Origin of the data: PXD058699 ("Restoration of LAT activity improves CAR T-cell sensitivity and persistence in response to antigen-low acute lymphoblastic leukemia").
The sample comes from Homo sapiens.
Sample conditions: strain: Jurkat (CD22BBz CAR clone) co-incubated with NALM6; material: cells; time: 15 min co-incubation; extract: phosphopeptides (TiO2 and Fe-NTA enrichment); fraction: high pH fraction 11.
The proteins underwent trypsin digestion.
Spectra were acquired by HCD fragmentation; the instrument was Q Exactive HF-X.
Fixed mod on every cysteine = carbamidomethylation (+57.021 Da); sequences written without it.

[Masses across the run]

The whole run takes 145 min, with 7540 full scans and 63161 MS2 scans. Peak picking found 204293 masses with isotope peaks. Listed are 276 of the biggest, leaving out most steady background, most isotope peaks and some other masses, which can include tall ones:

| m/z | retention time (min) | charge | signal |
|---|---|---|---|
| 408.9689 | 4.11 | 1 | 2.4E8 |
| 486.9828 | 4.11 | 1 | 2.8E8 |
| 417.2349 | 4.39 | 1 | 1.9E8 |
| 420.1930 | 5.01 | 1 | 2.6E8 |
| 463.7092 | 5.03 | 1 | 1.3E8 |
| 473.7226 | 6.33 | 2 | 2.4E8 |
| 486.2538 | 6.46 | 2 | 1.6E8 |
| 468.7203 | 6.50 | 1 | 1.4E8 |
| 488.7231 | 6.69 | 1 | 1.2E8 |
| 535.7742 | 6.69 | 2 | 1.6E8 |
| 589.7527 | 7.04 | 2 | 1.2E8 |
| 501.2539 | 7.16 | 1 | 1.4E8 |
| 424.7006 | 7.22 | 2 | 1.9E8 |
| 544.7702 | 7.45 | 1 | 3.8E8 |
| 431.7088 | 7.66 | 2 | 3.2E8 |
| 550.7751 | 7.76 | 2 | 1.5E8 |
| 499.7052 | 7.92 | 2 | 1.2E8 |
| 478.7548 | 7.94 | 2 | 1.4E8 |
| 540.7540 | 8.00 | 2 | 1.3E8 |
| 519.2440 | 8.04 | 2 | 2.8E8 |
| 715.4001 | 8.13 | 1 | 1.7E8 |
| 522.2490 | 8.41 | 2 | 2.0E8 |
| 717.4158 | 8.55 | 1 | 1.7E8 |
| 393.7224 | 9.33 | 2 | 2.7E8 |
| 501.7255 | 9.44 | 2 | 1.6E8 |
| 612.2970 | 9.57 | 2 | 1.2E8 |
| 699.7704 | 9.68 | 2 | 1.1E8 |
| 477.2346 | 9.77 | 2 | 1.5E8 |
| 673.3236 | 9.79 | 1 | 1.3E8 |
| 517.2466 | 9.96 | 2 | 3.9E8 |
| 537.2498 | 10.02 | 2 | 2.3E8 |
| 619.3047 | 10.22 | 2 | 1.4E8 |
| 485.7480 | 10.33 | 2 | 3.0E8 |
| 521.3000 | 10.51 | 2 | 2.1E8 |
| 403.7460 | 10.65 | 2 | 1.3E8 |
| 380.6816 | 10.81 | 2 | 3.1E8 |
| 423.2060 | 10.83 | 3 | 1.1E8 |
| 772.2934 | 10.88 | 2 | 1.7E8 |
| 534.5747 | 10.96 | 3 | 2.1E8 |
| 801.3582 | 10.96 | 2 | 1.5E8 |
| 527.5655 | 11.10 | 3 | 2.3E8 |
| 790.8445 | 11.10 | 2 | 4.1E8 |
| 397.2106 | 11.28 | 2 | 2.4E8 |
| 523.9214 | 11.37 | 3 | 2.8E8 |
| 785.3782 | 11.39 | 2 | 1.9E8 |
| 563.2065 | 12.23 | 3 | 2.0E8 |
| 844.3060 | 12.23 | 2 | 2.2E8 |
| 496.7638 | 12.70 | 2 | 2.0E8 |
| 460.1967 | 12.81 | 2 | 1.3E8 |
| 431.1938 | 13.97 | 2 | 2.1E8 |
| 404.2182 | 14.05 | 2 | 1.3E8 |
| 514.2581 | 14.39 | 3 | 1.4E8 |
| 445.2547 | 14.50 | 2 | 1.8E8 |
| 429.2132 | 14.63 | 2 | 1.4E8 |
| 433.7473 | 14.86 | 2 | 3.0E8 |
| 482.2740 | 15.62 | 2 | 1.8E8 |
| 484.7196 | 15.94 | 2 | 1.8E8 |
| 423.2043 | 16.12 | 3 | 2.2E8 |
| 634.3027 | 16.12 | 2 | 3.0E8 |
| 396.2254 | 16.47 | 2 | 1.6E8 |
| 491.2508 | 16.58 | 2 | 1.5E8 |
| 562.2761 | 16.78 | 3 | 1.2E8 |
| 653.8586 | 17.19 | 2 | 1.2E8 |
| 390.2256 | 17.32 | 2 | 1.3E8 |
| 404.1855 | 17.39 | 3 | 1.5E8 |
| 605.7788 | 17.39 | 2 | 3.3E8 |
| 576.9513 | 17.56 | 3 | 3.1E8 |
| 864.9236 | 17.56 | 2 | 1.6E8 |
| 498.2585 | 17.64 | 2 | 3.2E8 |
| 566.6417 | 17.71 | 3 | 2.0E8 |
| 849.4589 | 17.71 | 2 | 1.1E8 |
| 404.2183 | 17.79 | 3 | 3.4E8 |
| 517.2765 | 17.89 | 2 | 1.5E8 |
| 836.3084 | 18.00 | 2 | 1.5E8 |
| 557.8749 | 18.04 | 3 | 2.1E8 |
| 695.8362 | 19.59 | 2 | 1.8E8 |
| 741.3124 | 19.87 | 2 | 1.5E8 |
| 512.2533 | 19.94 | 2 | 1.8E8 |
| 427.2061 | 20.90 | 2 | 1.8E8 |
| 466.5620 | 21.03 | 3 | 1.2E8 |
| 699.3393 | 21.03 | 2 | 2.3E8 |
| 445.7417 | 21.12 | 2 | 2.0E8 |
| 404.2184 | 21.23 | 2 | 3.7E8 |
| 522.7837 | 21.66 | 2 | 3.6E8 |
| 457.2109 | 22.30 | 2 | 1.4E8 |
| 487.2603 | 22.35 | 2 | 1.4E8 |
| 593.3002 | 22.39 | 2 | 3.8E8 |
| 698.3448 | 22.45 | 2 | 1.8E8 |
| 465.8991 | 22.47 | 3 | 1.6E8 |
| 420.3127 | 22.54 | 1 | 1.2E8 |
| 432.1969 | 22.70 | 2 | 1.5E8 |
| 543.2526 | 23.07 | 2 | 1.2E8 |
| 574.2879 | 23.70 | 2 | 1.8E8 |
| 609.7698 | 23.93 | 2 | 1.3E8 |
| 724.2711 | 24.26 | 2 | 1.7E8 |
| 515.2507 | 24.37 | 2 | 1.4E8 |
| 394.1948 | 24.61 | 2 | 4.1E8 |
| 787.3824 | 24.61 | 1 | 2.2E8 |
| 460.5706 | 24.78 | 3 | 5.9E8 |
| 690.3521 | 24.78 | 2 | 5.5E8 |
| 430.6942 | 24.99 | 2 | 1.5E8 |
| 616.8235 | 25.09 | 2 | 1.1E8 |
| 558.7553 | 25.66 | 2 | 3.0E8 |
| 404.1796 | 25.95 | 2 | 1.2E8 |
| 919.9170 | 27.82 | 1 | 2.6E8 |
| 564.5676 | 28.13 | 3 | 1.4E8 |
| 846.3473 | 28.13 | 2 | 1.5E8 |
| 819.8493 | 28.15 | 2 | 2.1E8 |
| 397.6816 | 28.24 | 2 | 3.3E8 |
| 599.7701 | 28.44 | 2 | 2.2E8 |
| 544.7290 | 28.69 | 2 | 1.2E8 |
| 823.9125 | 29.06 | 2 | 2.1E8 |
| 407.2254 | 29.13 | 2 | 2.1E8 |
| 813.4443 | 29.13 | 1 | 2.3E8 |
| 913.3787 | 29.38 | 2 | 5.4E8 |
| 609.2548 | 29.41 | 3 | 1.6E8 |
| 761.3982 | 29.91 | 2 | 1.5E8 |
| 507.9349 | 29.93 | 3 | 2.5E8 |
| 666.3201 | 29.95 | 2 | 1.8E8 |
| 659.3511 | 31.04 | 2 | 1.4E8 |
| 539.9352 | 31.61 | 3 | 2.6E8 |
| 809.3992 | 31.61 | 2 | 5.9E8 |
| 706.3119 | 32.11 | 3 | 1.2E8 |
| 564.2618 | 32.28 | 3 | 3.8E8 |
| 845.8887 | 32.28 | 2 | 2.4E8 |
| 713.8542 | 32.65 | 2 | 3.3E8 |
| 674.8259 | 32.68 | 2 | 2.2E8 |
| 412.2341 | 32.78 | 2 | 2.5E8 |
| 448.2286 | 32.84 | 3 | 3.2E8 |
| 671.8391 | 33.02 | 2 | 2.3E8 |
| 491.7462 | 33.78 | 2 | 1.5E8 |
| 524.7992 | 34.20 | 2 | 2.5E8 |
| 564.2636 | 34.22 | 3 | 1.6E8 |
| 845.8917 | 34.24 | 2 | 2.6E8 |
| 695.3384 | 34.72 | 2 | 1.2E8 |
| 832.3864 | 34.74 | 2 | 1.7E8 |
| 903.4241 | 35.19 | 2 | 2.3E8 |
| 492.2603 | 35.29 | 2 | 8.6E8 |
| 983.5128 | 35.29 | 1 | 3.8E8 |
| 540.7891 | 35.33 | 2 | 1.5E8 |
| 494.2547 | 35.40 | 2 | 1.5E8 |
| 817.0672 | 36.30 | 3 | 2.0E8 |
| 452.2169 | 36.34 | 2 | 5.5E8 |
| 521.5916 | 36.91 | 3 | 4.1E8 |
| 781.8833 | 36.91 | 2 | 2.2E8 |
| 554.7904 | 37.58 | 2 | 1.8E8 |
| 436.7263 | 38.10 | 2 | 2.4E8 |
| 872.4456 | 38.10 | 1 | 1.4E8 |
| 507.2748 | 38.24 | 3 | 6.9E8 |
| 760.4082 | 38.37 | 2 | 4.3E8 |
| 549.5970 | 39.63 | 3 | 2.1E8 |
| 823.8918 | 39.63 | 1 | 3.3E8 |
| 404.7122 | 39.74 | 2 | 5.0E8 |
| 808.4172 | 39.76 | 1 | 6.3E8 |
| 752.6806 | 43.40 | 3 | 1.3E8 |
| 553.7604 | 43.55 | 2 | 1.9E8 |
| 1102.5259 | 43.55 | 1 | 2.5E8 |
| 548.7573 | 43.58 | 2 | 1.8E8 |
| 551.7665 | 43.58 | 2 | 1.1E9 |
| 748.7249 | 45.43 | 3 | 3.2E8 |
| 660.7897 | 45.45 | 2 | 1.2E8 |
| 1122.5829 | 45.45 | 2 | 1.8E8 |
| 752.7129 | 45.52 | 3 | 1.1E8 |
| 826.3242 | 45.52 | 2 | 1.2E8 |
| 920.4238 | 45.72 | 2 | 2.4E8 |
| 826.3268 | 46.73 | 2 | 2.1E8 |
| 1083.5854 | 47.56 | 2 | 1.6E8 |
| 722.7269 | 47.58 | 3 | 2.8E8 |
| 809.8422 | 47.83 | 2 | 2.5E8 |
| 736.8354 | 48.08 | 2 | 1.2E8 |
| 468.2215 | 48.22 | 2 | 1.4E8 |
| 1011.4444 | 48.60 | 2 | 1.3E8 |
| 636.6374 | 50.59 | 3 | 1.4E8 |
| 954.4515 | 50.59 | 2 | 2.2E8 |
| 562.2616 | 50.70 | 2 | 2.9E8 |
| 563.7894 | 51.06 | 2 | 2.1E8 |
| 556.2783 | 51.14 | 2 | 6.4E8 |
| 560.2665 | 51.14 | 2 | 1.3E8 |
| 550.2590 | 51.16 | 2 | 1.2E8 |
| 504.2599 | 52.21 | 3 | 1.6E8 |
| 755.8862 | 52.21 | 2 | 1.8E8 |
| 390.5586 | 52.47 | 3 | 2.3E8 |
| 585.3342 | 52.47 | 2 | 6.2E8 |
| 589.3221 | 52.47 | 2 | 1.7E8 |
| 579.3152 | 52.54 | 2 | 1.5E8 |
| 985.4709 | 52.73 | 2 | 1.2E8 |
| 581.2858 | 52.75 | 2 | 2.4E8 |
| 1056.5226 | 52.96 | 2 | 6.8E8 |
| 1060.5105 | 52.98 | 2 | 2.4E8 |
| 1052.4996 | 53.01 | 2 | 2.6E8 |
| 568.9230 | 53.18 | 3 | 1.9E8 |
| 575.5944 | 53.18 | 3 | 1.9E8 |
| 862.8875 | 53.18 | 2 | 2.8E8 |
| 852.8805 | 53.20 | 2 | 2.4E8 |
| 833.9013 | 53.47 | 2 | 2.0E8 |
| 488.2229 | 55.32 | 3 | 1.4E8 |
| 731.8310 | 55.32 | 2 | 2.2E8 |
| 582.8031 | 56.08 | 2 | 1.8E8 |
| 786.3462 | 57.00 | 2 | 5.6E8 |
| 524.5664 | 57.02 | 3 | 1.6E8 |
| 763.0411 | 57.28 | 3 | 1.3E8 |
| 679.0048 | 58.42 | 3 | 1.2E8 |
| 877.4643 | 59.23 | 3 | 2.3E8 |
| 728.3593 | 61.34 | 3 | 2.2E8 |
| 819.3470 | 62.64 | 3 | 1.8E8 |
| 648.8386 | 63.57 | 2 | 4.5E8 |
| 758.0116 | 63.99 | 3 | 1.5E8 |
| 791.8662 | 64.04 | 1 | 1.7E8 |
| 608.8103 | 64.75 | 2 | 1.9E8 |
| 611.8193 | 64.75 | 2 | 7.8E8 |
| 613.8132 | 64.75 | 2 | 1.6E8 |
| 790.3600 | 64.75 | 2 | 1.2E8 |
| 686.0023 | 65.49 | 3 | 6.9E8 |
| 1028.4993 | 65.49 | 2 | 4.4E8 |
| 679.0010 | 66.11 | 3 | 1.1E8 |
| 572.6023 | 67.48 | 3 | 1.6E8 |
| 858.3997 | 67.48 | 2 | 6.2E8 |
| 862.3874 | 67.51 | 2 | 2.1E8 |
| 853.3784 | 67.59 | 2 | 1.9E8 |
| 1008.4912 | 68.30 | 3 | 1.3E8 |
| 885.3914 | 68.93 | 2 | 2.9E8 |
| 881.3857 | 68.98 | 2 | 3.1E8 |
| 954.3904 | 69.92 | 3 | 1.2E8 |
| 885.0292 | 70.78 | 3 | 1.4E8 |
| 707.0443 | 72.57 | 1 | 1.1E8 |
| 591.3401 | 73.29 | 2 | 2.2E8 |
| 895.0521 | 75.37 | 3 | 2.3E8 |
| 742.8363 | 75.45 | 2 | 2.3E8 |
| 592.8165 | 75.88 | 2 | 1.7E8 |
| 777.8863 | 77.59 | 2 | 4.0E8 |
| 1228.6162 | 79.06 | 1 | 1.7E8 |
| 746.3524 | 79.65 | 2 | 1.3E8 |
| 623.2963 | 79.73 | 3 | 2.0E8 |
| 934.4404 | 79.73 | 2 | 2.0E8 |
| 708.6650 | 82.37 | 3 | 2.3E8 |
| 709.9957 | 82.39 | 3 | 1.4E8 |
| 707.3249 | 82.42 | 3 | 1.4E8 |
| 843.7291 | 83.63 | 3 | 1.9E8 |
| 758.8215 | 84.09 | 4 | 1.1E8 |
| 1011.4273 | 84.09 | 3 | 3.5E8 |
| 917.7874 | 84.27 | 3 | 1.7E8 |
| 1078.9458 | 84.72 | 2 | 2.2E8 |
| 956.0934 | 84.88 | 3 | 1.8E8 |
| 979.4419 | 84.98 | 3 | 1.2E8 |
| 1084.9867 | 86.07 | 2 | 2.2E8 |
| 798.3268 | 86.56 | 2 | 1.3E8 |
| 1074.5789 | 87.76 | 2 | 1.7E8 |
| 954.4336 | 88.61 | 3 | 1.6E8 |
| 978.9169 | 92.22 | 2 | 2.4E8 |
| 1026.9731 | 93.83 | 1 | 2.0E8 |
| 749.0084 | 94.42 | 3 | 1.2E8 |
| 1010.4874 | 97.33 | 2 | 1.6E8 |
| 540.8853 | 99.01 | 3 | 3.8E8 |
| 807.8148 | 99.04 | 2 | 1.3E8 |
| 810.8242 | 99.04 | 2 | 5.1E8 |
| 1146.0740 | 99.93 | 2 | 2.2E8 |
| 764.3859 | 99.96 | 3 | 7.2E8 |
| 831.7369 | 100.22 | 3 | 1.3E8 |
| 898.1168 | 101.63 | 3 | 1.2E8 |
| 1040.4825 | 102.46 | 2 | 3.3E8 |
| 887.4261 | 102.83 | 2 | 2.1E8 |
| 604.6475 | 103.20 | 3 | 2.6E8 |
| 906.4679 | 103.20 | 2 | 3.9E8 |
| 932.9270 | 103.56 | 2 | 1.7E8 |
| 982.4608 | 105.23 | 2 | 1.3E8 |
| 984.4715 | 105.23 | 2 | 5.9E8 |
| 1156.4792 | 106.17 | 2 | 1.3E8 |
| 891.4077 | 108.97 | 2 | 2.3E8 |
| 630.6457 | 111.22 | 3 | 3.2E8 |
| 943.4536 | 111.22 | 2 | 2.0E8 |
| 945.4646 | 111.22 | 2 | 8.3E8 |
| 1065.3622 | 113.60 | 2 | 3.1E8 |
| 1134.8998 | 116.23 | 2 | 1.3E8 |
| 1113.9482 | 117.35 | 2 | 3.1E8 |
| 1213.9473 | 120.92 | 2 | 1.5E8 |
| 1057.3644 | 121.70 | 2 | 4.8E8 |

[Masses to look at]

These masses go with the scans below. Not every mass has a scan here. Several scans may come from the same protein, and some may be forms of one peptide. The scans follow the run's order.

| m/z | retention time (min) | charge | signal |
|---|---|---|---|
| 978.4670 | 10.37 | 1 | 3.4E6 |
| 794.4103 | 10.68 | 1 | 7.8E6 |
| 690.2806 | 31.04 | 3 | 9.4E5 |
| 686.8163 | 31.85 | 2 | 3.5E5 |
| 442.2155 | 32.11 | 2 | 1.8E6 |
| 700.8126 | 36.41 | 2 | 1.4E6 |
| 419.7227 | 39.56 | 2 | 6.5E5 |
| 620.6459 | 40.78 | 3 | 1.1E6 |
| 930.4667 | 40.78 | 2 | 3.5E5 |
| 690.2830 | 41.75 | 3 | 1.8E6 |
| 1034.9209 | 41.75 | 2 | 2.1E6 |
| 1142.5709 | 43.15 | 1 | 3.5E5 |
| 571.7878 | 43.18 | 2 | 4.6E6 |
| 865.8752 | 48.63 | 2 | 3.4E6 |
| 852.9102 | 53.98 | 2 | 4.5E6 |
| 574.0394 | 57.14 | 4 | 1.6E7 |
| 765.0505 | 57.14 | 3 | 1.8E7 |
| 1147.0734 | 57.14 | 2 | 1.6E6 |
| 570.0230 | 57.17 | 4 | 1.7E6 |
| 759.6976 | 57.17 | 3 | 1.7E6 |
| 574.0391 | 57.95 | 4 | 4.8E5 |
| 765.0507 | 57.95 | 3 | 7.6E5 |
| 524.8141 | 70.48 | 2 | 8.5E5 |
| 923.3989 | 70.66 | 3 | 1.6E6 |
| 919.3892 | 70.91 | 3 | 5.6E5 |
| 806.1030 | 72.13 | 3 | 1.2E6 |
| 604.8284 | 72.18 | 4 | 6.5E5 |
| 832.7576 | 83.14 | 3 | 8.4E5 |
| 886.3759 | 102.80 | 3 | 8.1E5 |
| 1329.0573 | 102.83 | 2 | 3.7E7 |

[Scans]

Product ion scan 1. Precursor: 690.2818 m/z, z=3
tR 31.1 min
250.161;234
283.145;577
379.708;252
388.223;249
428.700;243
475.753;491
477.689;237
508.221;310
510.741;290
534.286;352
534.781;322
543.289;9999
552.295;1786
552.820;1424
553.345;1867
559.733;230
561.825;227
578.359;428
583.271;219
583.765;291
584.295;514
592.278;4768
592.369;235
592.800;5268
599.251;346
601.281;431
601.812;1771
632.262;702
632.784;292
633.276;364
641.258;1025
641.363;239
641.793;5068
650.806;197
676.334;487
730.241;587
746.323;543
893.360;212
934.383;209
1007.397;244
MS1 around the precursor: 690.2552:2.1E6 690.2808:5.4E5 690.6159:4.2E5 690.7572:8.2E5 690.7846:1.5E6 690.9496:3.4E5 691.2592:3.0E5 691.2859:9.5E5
Peak labels: 746.323 y5 | 599.251 y4 | 1007.397 y7 | 893.360 y6 | 934.383 b8
First choice: R(+6.02)NSTSS(+79.97)TNQNM(+15.99)FCEER(+6.02) (unlikely, 25%); or R(+6.02)NSTS(+79.97)STNQNM(+15.99)FCEER(+6.02) (unlikely, 20%); or R(+6.02)NS(+79.97)TSSTNQNM(+15.99)FCEER(+6.02) (unlikely, 15%); or R(+6.02)NSTSST(+79.97)NQNM(+15.99)FCEER(+6.02) (unlikely, 10%)
Protein: GATOR1 complex protein DEPDC5 (DEPDC5, O75140), if the peptide is right

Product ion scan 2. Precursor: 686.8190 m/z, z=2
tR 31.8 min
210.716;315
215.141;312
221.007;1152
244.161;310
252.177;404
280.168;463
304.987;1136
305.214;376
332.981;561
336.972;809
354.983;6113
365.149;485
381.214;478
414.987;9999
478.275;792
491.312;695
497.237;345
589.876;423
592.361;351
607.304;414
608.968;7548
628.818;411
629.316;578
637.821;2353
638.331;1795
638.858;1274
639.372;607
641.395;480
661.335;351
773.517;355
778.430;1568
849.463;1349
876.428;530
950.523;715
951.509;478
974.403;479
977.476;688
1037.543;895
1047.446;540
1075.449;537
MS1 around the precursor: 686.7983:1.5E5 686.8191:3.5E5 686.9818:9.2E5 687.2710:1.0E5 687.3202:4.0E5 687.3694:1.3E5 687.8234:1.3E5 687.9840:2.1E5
Peak labels: 778.430 y8 | 849.463 y9 | 1037.543 y11 | 491.312 y5 | 592.361 y6 | 497.237 b6-H3PO4
First choice: AS(+79.97)PSTAGETPSGVK(+4.03) (probable, 90%)
Protein: Translation initiation factor eIF2B subunit delta (EIF2B4, Q9UI10)

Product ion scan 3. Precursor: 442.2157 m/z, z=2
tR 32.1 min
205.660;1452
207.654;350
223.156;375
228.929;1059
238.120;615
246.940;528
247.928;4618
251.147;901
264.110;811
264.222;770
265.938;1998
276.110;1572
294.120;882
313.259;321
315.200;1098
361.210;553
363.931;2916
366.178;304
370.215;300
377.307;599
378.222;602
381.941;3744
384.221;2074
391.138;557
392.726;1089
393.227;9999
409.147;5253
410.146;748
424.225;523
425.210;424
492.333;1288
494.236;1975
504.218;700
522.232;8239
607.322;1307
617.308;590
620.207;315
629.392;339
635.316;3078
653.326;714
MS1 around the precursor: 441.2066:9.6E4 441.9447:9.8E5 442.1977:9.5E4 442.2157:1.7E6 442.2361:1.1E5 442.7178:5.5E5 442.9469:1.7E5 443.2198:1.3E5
Peak labels: 393.227 precursor-H3PO4^2+ | 522.232 b5-H3PO4 | 409.147 b4-H3PO4 | 635.316 b6-H3PO4 | 492.333 y4 | 315.200 y5^2+ | 294.120 b3-H3PO4 | 264.222 y2 | 377.307 y3 | 629.392 y5 | 620.207 b5 | 366.178 HDL internal
First choice: S(+79.97)SHDLLK(+4.03) (likely, 65%); or SS(+79.97)HDLLK(+4.03) (unlikely, 35%)
Protein: Spliceosome-associated protein CWC27 homolog (CWC27, Q6UX04)

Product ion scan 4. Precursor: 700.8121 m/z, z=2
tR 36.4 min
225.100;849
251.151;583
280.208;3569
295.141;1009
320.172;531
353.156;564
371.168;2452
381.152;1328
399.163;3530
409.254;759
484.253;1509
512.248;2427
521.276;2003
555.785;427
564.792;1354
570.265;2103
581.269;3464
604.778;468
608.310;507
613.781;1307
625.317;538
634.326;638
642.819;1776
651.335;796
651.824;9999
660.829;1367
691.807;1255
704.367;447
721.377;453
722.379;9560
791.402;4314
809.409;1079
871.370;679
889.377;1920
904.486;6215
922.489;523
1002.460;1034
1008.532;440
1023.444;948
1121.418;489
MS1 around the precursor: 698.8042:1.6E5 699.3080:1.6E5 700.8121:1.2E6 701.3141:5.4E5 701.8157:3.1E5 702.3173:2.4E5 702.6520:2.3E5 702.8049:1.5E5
Peak labels: 651.824 precursor-H3PO4^2+ | 722.379 y6 | 904.486 y8-H3PO4 | 791.402 y7-H3PO4 | 280.208 y2 | 399.163 b4 | 581.269 b6-H3PO4 | 371.168 a4 | 512.248 b5 | 570.265 y9^2+ | 889.377 y7 | 484.253 a5 | 564.792 y10-H3PO4^2+ | 381.152 b4-H2O | 613.781 y10^2+ | 691.807 precursor-H2O^2+ | 1002.460 y8 | 1023.444 b10-H3PO4 | 225.100 SH internal | 409.254 y3 | 871.370 y7-H2O | 251.151 HL internal | 1121.418 b10 | 604.778 y10-H2O^2+ | 704.367 y6-H2O
First choice: SSSHLS(+79.97)PSEEVR(+6.02) (confident, 99%)
Protein: Protein TASOR 2 (TASOR2, Q5VWN6)

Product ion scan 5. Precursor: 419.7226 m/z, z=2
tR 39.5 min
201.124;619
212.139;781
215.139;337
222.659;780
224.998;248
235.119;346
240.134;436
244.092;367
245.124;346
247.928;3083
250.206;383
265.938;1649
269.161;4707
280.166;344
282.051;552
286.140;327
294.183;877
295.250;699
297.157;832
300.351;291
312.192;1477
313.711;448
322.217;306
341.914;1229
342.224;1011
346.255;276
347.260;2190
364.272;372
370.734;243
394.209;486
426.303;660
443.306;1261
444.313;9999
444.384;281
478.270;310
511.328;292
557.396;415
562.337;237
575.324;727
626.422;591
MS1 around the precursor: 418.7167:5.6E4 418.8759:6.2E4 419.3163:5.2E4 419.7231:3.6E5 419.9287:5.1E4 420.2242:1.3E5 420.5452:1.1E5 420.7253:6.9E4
Peak labels: 444.313 y4 | 347.260 y3 | 342.224 y7-H3PO4^2+ | 294.183 PPV internal | 297.157 b4-H3PO4 | 222.659 y4^2+ | 426.303 y4-H2O | 626.422 y6-H3PO4 | 282.051 b3 | 394.209 b5-H3PO4 | 313.711 y6-H3PO4^2+ | 557.396 y5 | 250.206 y2 | 370.734 precursor-H3PO4^2+
First choice: GGS(+79.97)LPPVK(+4.03) (confident, 99%)
Protein: Metastasis-associated protein MTA1 (MTA1, Q13330)

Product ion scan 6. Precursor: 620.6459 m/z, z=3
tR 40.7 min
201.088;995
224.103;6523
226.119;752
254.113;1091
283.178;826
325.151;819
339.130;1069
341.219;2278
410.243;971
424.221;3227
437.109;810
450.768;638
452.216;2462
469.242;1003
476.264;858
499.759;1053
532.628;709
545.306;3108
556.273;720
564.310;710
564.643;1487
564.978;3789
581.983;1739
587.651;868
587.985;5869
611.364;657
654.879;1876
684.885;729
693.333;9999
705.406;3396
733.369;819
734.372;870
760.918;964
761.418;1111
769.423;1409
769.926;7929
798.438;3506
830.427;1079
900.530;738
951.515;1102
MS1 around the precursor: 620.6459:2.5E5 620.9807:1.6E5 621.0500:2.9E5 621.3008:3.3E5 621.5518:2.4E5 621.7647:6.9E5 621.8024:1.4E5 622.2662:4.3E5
Peak labels: 693.333 b13-NH3^2+ | 769.926 y14^2+ | 224.103 b3-H3PO4 | 587.985 precursor-H3PO4^3+ | 564.978 y16^3+ | 798.438 y15^2+ | 705.406 y13^2+ | 545.306 y10^2+ | 654.879 y12^2+ | 761.418 y14-NH3^2+ | 830.427 y8 | 760.918 y14-H2O^2+ | 733.369 y7 | 532.628 y15^3+ | 611.364 y11^2+
First choice: S(+79.97)PGETSK(+4.03)PR(+6.02)PFAGGGYR(+6.02) (confident, 99%)
Protein: NSFL1 cofactor p47 (NSFL1C, Q9UNZ2)

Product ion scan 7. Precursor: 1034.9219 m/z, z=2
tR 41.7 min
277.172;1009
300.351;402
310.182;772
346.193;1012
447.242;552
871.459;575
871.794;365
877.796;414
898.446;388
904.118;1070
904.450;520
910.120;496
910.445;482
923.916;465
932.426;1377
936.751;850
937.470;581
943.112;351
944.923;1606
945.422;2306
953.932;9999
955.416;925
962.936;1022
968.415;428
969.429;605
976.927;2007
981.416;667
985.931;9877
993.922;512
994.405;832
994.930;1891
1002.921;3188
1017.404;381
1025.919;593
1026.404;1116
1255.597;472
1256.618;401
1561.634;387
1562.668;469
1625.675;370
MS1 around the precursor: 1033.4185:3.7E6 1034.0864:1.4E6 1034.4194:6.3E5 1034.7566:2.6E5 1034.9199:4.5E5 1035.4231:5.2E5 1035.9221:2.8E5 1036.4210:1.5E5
Peak labels: 985.931 precursor-H3PO4^2+ | 1002.921 precursor-CH4SO^2+ | 1026.404 precursor-NH3^2+ | 346.193 b3-H3PO4 | 277.172 b2 | 310.182 y2 | 1025.919 precursor-H2O^2+ | 447.242 b4-H3PO4 | 1625.675 y13
First choice: R(+6.02)NS(+79.97)TSSTNQNM(+15.99)FCEER(+6.02) (likely, 65%)
Protein: GATOR1 complex protein DEPDC5 (DEPDC5, O75140), if the peptide is right

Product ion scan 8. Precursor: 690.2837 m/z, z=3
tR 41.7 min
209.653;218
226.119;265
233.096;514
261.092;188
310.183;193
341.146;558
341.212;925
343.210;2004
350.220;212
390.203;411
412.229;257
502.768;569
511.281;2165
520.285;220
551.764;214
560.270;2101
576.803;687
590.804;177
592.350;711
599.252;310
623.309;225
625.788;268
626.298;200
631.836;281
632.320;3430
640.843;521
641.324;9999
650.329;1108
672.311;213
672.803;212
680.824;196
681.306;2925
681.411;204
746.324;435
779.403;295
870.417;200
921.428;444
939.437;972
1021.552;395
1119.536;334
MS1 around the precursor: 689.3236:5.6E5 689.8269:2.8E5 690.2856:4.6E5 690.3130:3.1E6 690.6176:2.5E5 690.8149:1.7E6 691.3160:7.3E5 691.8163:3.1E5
Peak labels: 746.324 y5 | 599.252 y4 | 310.183 y2
First choice: R(+6.02)NSTSS(+79.97)TNQNM(+15.99)FCEER(+6.02) (unlikely, 15%); or R(+6.02)NSTS(+79.97)STNQNM(+15.99)FCEER(+6.02) (unlikely, 15%); or R(+6.02)NS(+79.97)TSSTNQNM(+15.99)FCEER(+6.02) (unlikely, 10%); or R(+6.02)NSTSST(+79.97)NQNM(+15.99)FCEER(+6.02) (unlikely, 10%)
Protein: GATOR1 complex protein DEPDC5 (DEPDC5, O75140), if the peptide is right

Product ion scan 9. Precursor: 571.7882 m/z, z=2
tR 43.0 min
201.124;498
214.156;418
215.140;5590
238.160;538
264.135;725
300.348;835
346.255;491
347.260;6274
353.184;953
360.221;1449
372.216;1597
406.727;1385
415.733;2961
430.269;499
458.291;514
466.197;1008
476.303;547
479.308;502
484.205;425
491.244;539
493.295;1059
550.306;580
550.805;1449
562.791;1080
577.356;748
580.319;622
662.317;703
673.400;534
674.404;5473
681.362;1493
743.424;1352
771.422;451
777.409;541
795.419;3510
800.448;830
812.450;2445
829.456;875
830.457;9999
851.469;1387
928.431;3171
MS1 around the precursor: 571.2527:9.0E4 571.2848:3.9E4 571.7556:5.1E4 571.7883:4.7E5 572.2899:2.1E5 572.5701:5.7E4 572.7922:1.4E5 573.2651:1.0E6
Peak labels: 830.457 y8-H3PO4 | 347.260 y3 | 215.140 b2 | 674.404 y6 | 928.431 y8 | 415.733 y8-H3PO4^2+ | 372.216 y7-H3PO4^2+ | 743.424 y7-H3PO4 | 577.356 y5 | 476.303 y4 | 458.291 y4-H2O | 201.124 LS internal
First choice: TLSS(+79.97)PTEPVK(+4.03) (confident, 99%)
Protein: Proteasome subunit beta type-10 (PSMB10, P40306)

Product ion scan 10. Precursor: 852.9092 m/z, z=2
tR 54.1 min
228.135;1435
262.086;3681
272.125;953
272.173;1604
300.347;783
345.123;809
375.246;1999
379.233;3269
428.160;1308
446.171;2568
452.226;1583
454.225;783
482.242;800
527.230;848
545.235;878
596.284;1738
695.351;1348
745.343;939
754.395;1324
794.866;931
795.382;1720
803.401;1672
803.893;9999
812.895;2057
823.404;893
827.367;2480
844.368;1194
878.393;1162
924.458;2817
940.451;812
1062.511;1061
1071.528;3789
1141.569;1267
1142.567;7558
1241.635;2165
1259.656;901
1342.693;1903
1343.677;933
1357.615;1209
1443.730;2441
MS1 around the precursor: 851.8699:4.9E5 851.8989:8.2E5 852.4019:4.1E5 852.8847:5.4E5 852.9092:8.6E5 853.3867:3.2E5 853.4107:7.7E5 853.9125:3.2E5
Peak labels: 1142.567 y10 | 1071.528 y9 | 262.086 b2 | 924.458 y8 | 446.171 b4-H2O | 1443.730 y13 | 1241.635 y11 | 1342.693 y12 | 596.284 y5 | 228.135 QV internal | 695.351 y6 | 823.404 y7 | 545.235 b5-H2O | 345.123 b3-H2O | 482.242 y4 | 454.225 y8-NH3^2+
First choice: TCTTVAFTQVNSEDK(+4.03) (confident, 99%)
Protein: Large ribosomal subunit protein eL8 (RPL7A, P62424)

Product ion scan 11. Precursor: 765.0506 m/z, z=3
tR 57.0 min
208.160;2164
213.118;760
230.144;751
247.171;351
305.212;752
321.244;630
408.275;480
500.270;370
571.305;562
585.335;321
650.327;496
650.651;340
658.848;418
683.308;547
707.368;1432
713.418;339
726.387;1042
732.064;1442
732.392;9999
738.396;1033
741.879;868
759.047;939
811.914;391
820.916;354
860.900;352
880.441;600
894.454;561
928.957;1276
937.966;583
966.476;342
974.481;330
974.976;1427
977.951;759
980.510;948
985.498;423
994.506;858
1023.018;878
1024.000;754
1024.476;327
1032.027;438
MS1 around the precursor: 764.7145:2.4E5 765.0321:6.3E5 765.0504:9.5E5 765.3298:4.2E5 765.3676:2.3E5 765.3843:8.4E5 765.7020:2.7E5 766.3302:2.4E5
Peak labels: 732.392 precursor-H3PO4^3+ | 208.160 y2 | 707.368 b12^2+ | 759.047 precursor-H2O^3+ | 1023.018 b19-H3PO4^2+ | 741.879 b13-H3PO4^2+ | 994.506 b18-H3PO4^2+ | 977.951 b17-H2O^2+ | 321.244 y3 | 937.966 b17-H3PO4^2+ | 571.305 b5 | 894.454 b16-H3PO4^2+ | 408.275 y4 | 500.270 b4 | 820.916 b15-H3PO4^2+ | 860.900 b15-H2O^2+ | 713.418 y7 | 585.335 b10^2+
First choice: HR(+6.02)AEAPPLER(+6.02)EDS(+79.97)GTFSLGK(+4.03) (confident, 98%)
Protein: Interferon-inducible double-stranded RNA-dependent protein kinase activator A (PRKRA, O75569)

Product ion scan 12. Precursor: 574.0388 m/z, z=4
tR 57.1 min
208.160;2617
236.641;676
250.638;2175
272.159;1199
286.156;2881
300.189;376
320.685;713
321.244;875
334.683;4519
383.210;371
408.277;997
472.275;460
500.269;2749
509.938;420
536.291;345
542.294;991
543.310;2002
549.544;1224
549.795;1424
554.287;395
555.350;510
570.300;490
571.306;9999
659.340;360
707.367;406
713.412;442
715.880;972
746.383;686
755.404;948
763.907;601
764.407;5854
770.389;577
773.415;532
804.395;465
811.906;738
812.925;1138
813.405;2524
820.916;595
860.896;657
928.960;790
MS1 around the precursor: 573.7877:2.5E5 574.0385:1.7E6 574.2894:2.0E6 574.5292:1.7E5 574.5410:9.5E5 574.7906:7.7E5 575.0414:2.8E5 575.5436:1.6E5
Same neutral mass as scan 11, in a different charge state and at about the same time. The peaks in common include scan 11's b4, b5, b12^2+, y2, y3, y4 and y7.
Peak labels: 571.306 b5 | 764.407 y14-H3PO4^2+ | 334.683 b6^2+ | 286.156 b5^2+ | 500.269 b4 | 208.160 y2 | 250.638 b4^2+ | 543.310 a5 | 549.795 precursor-H3PO4^4+ isotope | 549.544 precursor-H3PO4^4+ | 408.277 y4 | 715.880 y13-H3PO4^2+ | 321.244 y3 | 746.383 PLER(+6.02)ED internal | 860.896 b15-H2O^2+ | 820.916 b15-H3PO4^2+ | 770.389 b14-H3PO4^2+ | 555.350 y5 | 804.395 y14-H2O^2+ | 472.275 a4 | 713.412 y7 | 707.367 b12^2+ | 300.189 b2 | 383.210 b7^2+ | 659.340 y12-H3PO4^2+
First choice: HR(+6.02)AEAPPLER(+6.02)EDS(+79.97)GTFSLGK(+4.03) (confident, 98%)
Protein: Interferon-inducible double-stranded RNA-dependent protein kinase activator A (PRKRA, O75569)

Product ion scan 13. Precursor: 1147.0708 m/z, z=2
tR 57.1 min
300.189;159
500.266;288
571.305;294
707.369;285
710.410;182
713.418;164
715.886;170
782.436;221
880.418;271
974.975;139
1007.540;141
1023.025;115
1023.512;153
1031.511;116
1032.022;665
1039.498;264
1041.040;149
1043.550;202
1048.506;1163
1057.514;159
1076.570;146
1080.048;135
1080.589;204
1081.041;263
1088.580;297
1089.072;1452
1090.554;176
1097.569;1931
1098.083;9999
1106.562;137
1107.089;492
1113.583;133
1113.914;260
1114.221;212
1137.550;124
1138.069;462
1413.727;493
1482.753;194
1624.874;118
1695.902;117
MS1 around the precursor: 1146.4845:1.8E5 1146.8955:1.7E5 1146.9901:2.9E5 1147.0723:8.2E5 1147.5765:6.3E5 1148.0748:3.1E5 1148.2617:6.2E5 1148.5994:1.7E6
Same neutral mass as scan 12, at another charge and at about the same time. Recurring here: scan 12's b2, b4, b5, b12^2+ and y7.
Peak labels: 1098.083 precursor-H3PO4^2+ | 1413.727 b12 | 1138.069 precursor-H2O^2+ | 571.305 b5 | 500.266 b4 | 707.369 b12^2+ | 880.418 y8 | 782.436 y8-H3PO4 | 1482.753 b13-H3PO4 | 715.886 y13-H3PO4^2+ | 713.418 y7 | 300.189 b2 | 1007.540 b9 | 1624.874 y15-H3PO4 | 1695.902 y16-H3PO4 | 1023.025 b19-H3PO4^2+
First choice: HR(+6.02)AEAPPLER(+6.02)EDS(+79.97)GTFSLGK(+4.03) (likely, 80%)
Protein: Interferon-inducible double-stranded RNA-dependent protein kinase activator A (PRKRA, O75569), if the peptide is right

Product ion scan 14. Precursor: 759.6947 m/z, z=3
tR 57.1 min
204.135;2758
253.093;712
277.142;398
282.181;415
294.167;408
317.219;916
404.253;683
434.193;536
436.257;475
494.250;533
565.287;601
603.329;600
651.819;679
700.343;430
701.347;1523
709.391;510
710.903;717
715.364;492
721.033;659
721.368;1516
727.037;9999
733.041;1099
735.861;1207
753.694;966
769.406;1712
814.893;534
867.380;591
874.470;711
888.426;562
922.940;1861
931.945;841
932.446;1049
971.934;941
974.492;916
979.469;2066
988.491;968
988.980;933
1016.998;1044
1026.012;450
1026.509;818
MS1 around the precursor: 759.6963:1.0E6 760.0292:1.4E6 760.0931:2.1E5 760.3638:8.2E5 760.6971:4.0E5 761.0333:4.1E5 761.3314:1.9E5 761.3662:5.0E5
Peak labels: 727.037 precursor-H3PO4^3+ | 204.135 y2 | 701.347 b12^2+ | 735.861 b13-H3PO4^2+ | 932.446 b17-H3PO4^2+ isotope | 1016.998 b19-H3PO4^2+ | 988.491 b18-H3PO4^2+ | 753.694 precursor-H2O^3+ | 971.934 b17-H2O^2+ | 317.219 y3 | 931.945 b17-H3PO4^2+ | 404.253 y4 | 565.287 b5 | 888.426 b16-H3PO4^2+ | 814.893 b15-H3PO4^2+ | 494.250 b4 | 709.391 y7 | 294.167 b2 | 277.142 b2-NH3
First choice: HRAEAPPLEREDS(+79.97)GTFSLGK (confident, 98%)
Protein: Interferon-inducible double-stranded RNA-dependent protein kinase activator A (PRKRA, O75569)

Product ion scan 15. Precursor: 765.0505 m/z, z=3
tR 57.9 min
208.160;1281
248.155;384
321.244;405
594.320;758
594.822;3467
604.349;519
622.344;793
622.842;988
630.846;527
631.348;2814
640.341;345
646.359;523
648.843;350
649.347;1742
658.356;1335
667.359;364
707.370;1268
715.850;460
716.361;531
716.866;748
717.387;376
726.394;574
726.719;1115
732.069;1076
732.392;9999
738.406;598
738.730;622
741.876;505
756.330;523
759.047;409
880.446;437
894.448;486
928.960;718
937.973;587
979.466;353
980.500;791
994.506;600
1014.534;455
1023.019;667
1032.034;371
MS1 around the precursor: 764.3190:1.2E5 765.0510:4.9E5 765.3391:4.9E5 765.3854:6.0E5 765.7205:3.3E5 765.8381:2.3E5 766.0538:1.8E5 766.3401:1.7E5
Same precursor as scan 11. Shared peaks include scan 11's b12^2+, y2 and y3.
Peak labels: 732.392 precursor-H3PO4^3+ | 594.822 y11-H3PO4^2+ | 631.348 PLER(+6.02)E internal | 208.160 y2 | 707.370 b12^2+ | 1023.019 b19-H3PO4^2+ | 994.506 b18-H3PO4^2+ | 937.973 b17-H3PO4^2+ | 741.876 b13-H3PO4^2+ | 894.448 b16-H3PO4^2+ | 759.047 precursor-H2O^3+ | 321.244 y3
First choice: HR(+6.02)AEAPPLER(+6.02)EDS(+79.97)GTFSLGK(+4.03) (likely, 75%); or HR(+6.02)AEAPPLER(+6.02)EDSGT(+79.97)FSLGK(+4.03) (unlikely, 10%)
Protein: Interferon-inducible double-stranded RNA-dependent protein kinase activator A (PRKRA, O75569)

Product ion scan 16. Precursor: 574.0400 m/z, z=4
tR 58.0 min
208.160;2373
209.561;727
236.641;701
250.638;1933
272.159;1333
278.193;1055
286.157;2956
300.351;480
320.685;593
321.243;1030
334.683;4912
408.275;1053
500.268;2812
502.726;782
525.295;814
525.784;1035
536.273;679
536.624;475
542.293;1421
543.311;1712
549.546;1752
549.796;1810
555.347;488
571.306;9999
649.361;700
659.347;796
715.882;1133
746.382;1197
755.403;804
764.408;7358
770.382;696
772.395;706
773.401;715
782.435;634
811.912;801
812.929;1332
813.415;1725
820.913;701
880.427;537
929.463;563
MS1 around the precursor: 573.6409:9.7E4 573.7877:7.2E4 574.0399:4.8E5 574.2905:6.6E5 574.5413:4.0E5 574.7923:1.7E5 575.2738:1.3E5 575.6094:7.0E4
Same neutral mass as scan 11, at another charge. Recurring here: that scan's b4, b5, y2, y3 and y4.
Peak labels: 571.306 b5 | 764.408 y14-H3PO4^2+ | 334.683 b6^2+ | 286.157 b5^2+ | 500.268 b4 | 208.160 y2 | 250.638 b4^2+ | 549.796 precursor-H3PO4^4+ isotope | 549.546 precursor-H3PO4^4+ | 543.311 a5 | 812.929 y15-H3PO4^2+ | 746.382 PLER(+6.02)ED internal | 715.882 y13-H3PO4^2+ | 408.275 y4 | 321.243 y3 | 820.913 b15-H3PO4^2+ | 782.435 y8-H3PO4 | 555.347 y5
First choice: HR(+6.02)AEAPPLER(+6.02)EDS(+79.97)GTFSLGK(+4.03) (likely, 80%); or HR(+6.02)AEAPPLER(+6.02)EDSGT(+79.97)FSLGK(+4.03) (unlikely, 20%)
Protein: Interferon-inducible double-stranded RNA-dependent protein kinase activator A (PRKRA, O75569)

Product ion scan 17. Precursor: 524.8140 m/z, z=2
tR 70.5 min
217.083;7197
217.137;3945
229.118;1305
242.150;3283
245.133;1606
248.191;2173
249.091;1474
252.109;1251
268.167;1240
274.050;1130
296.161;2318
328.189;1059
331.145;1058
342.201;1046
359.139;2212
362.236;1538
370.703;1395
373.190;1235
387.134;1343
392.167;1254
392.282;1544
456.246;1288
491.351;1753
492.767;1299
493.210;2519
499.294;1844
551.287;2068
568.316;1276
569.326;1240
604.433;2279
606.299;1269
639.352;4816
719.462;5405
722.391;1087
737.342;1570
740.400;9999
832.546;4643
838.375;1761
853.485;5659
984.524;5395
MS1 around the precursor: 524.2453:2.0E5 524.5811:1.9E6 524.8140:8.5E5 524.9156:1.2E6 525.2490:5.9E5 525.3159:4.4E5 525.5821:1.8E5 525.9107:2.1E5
Peak labels: 217.083 b2 | 719.462 y6 | 832.546 y7 | 604.433 y5 | 491.351 y4 | 392.282 y3 | 456.246 DLVQ internal | 328.189 DLV internal | 342.201 IDL internal
First choice: SEIDLVQIK(+4.03) (confident, 99%)
Protein: Annexin A7 (ANXA7, P20073)

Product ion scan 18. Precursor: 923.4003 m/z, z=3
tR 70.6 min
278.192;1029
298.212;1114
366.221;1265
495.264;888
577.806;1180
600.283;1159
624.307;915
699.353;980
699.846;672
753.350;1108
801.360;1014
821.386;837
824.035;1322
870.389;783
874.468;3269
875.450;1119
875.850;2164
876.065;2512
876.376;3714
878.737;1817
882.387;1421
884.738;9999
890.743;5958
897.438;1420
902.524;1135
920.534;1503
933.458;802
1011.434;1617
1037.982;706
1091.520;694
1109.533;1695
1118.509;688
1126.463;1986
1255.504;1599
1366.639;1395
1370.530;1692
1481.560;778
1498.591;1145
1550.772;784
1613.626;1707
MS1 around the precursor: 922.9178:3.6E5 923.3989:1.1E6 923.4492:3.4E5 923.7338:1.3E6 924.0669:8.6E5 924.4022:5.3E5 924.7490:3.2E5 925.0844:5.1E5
Peak labels: 890.743 precursor-H3PO4^3+ | 875.850 y14^2+ | 1126.463 y9 | 1613.626 y13 | 1370.530 y11 | 1011.434 y8 | 1255.504 y10 | 920.534 b8-H3PO4 | 882.387 y7 | 366.221 y3 | 1498.591 y12 | 753.350 y6 | 624.307 y5 | 495.264 y4 | 1481.560 y12-NH3
First choice: VTS(+79.97)FR(+6.02)DLIHDQDEDEEEEEGQR(+6.02) (possible, 60%); or VT(+79.97)SFR(+6.02)DLIHDQDEDEEEEEGQR(+6.02) (possible, 40%)
Protein: NSFL1 cofactor p47 (NSFL1C, Q9UNZ2)

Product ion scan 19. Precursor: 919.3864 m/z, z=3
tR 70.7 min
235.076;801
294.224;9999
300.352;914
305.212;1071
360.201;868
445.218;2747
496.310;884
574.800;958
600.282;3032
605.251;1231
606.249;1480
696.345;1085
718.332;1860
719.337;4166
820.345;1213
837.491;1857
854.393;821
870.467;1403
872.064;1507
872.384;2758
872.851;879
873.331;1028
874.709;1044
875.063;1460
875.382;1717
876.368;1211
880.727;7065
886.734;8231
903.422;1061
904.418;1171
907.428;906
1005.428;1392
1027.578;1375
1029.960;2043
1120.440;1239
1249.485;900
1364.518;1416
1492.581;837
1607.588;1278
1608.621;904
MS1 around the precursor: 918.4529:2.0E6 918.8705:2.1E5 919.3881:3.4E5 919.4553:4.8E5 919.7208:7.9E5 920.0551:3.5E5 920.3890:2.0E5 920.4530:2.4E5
Peak labels: 886.734 precursor-H3PO4^3+ | 600.282 y5-H2O | 1364.518 y11 | 1005.428 y8 | 1607.588 y13 | 1120.440 y9 | 876.368 y7 | 1249.485 y10 | 360.201 y3 | 1492.581 y12
First choice: VTS(+79.97)FRDLIHDQDEDEEEEEGQR (possible, 45%); or VT(+79.97)SFRDLIHDQDEDEEEEEGQR (possible, 45%)
Protein: NSFL1 cofactor p47 (NSFL1C, Q9UNZ2)

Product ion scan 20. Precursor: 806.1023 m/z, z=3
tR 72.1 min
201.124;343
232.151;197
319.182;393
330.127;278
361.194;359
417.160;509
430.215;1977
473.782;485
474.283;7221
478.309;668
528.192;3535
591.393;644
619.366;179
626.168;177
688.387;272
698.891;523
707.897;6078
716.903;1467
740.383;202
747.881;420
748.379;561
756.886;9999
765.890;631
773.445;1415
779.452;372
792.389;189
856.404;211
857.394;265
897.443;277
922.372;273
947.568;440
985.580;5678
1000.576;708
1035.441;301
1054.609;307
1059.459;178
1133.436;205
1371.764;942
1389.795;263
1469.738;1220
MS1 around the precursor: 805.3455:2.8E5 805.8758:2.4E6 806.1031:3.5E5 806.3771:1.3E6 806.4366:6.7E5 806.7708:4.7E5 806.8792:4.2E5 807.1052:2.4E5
Peak labels: 474.283 y8^2+ | 773.445 precursor-H3PO4^3+ | 1469.738 b13 | 1371.764 b13-H3PO4 | 1000.576 y18^2+ | 417.160 b3 | 947.568 y8 | 319.182 b3-H3PO4 | 330.127 b2 | 688.387 y6 | 740.383 b6 | 232.151 b2-H3PO4
First choice: S(+79.97)R(+6.02)SPLLVTVVESDPR(+6.02)PQGQPR(+6.02) (likely, 65%); or SR(+6.02)S(+79.97)PLLVTVVESDPR(+6.02)PQGQPR(+6.02) (unlikely, 25%)
Protein: Protein TASOR 2 (TASOR2, Q5VWN6)

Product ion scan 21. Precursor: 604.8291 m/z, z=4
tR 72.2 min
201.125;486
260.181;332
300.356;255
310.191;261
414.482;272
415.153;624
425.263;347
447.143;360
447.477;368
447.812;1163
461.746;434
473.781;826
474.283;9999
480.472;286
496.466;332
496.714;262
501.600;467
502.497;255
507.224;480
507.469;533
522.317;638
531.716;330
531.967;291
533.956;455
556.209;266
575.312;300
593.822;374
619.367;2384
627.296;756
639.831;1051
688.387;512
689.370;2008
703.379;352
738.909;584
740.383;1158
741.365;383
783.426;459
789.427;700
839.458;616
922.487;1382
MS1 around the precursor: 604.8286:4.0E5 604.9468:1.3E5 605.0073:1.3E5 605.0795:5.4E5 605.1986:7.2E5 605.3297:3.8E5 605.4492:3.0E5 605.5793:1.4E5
Peak labels: 474.283 y8^2+ | 689.370 y12^2+ | 922.487 b8-H2O | 740.383 b6 | 639.831 y11^2+ | 627.296 b5 | 789.427 y14^2+ | 839.458 b7 | 738.909 y13^2+ | 688.387 y6 | 201.125 VT internal | 461.746 b8-H2O^2+ | 260.181 y2-H2O | 575.312 y10^2+
First choice: SR(+6.02)S(+79.97)PLLVTVVESDPR(+6.02)PQGQPR(+6.02) (likely, 75%); or S(+79.97)R(+6.02)SPLLVTVVESDPR(+6.02)PQGQPR(+6.02) (unlikely, 15%)
Protein: Protein TASOR 2 (TASOR2, Q5VWN6)

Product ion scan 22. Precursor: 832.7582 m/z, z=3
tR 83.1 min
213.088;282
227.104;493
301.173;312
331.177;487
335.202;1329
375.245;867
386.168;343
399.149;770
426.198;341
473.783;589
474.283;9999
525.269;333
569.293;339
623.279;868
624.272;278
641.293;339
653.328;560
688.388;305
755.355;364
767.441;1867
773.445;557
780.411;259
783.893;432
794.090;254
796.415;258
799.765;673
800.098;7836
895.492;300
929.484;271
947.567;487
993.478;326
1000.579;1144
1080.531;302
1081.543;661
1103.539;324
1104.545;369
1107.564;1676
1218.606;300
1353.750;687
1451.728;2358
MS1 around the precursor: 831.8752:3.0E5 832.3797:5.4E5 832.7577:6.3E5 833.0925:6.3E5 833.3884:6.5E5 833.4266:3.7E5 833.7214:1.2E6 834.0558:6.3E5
Peak labels: 474.283 y8^2+ | 800.098 precursor-H3PO4^3+ | 1451.728 b13-H3PO4 | 1000.579 y18^2+ | 399.149 b3-H3PO4 | 947.567 y8 | 688.388 y6 | 895.492 y16^2+ | 1218.606 b10 | 213.088 DP internal | 780.411 y14-H2O^2+
First choice: S(+79.97)R(+6.02)S(+79.97)PLLVTVVESDPR(+6.02)PQGQPR(+6.02) (probable, 85%)
Protein: Protein TASOR 2 (TASOR2, Q5VWN6)

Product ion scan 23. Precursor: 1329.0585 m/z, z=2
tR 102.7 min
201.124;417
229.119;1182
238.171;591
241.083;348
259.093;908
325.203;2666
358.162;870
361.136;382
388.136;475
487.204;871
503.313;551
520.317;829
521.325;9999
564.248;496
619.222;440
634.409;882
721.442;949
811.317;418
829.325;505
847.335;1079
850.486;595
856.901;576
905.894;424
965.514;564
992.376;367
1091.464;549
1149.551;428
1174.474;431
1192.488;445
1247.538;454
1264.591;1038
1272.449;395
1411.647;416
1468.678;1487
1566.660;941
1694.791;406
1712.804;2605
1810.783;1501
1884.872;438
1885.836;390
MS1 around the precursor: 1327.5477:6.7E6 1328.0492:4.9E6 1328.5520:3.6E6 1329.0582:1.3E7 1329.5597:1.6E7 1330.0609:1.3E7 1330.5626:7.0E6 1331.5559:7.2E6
Peak labels: 521.325 y5 | 325.203 y3 | 1712.804 y16-H3PO4 | 1810.783 y16 | 1468.678 y14-H3PO4 | 229.119 b2 | 847.335 b8 | 1264.591 y12-H3PO4 | 721.442 y7 | 1566.660 y14 | 259.093 EE internal | 634.409 y6 | 487.204 b4 | 358.162 b3 | 850.486 y8 | 238.171 y2 | 856.901 y16-H3PO4^2+ | 965.514 y9 | 503.313 y5-H2O | 1091.464 b10 | 829.325 b8-H2O | 564.248 PFGFD internal | 388.136 EEE internal | 1247.538 y11 | 1149.551 y11-H3PO4 | 905.894 y16^2+ | 201.124 a2 | 1411.647 y13-H3PO4 | 361.136 STGD internal | 241.083 EE-H2O internal
First choice: VEEESTGDPFGFDS(+79.97)DDESLPVSSK(+4.03) (confident, 99%)
Protein: Wings apart-like protein homolog (WAPL, Q7Z5K2)

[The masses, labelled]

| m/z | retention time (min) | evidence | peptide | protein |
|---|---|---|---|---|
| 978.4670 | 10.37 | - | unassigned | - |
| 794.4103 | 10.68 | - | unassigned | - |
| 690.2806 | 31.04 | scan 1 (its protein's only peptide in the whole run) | R(+6.02)NSTSS(+79.97)TNQNM(+15.99)FCEER(+6.02) (only a guess) | DEPDC5, if the peptide is right (rests on one peptide) |
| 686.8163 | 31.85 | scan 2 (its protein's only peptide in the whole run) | AS(+79.97)PSTAGETPSGVK(+4.03) | EIF2B4 (rests on one peptide) |
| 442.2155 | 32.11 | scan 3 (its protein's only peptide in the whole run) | S(+79.97)SHDLLK(+4.03) (site uncertain) | CWC27 (rests on one peptide) |
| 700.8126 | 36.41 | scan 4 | SSSHLS(+79.97)PSEEVR(+6.02) | TASOR2 |
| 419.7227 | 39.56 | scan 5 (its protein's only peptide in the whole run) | GGS(+79.97)LPPVK(+4.03) | MTA1 (rests on one peptide) |
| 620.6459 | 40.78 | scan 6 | S(+79.97)PGETSK(+4.03)PR(+6.02)PFAGGGYR(+6.02) | NSFL1C |
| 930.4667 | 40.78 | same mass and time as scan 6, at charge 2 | S(+79.97)PGETSK(+4.03)PR(+6.02)PFAGGGYR(+6.02) | NSFL1C |
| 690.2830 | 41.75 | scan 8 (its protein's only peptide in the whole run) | R(+6.02)NSTSS(+79.97)TNQNM(+15.99)FCEER(+6.02) (only a guess) | DEPDC5, if the peptide is right (rests on one peptide) |
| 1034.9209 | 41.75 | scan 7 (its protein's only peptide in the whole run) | R(+6.02)NS(+79.97)TSSTNQNM(+15.99)FCEER(+6.02) (uncertain) | DEPDC5, if the peptide is right (rests on one peptide) |
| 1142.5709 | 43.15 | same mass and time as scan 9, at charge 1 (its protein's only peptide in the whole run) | TLSS(+79.97)PTEPVK(+4.03) | PSMB10 (rests on one peptide) |
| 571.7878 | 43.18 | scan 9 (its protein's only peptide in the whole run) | TLSS(+79.97)PTEPVK(+4.03) | PSMB10 (rests on one peptide) |
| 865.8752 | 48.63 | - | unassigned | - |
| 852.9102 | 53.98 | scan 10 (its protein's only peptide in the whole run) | TCTTVAFTQVNSEDK(+4.03) | RPL7A (rests on one peptide) |
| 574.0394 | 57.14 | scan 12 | HR(+6.02)AEAPPLER(+6.02)EDS(+79.97)GTFSLGK(+4.03) | PRKRA |
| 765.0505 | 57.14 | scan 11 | HR(+6.02)AEAPPLER(+6.02)EDS(+79.97)GTFSLGK(+4.03) | PRKRA |
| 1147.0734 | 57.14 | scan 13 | HR(+6.02)AEAPPLER(+6.02)EDS(+79.97)GTFSLGK(+4.03) (uncertain) | PRKRA, if the peptide is right |
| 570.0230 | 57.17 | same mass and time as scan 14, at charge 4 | HRAEAPPLEREDS(+79.97)GTFSLGK | PRKRA |
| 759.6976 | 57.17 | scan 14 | HRAEAPPLEREDS(+79.97)GTFSLGK | PRKRA |
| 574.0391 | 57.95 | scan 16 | HR(+6.02)AEAPPLER(+6.02)EDS(+79.97)GTFSLGK(+4.03) (site uncertain) | PRKRA |
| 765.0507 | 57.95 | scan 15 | HR(+6.02)AEAPPLER(+6.02)EDS(+79.97)GTFSLGK(+4.03) (site uncertain) | PRKRA |
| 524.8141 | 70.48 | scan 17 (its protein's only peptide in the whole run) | SEIDLVQIK(+4.03) | ANXA7 (rests on one peptide) |
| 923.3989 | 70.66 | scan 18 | VTS(+79.97)FR(+6.02)DLIHDQDEDEEEEEGQR(+6.02) (site uncertain) | NSFL1C |
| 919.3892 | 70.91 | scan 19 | VTS(+79.97)FRDLIHDQDEDEEEEEGQR (site uncertain) | NSFL1C |
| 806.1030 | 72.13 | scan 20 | S(+79.97)R(+6.02)SPLLVTVVESDPR(+6.02)PQGQPR(+6.02) (site uncertain) | TASOR2 |
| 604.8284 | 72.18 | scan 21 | SR(+6.02)S(+79.97)PLLVTVVESDPR(+6.02)PQGQPR(+6.02) (site uncertain) | TASOR2 |
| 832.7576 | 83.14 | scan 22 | S(+79.97)R(+6.02)S(+79.97)PLLVTVVESDPR(+6.02)PQGQPR(+6.02) | TASOR2 |
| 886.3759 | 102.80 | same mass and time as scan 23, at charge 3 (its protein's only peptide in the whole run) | VEEESTGDPFGFDS(+79.97)DDESLPVSSK(+4.03) | WAPL (rests on one peptide) |
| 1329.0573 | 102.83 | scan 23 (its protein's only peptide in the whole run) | VEEESTGDPFGFDS(+79.97)DDESLPVSSK(+4.03) | WAPL (rests on one peptide) |

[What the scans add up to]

- Scans 4, 20, 21 and 22: 2 peptides of Protein TASOR 2 (TASOR2, Q5VWN6). These scans cover residues 1167-1178 and 2035-2055 of its 2430 residues.
- Scans 6, 18 and 19: 2 peptides of NSFL1 cofactor p47 (NSFL1C, Q9UNZ2). These scans cover residues 72-93 and 140-156 of its 370 residues.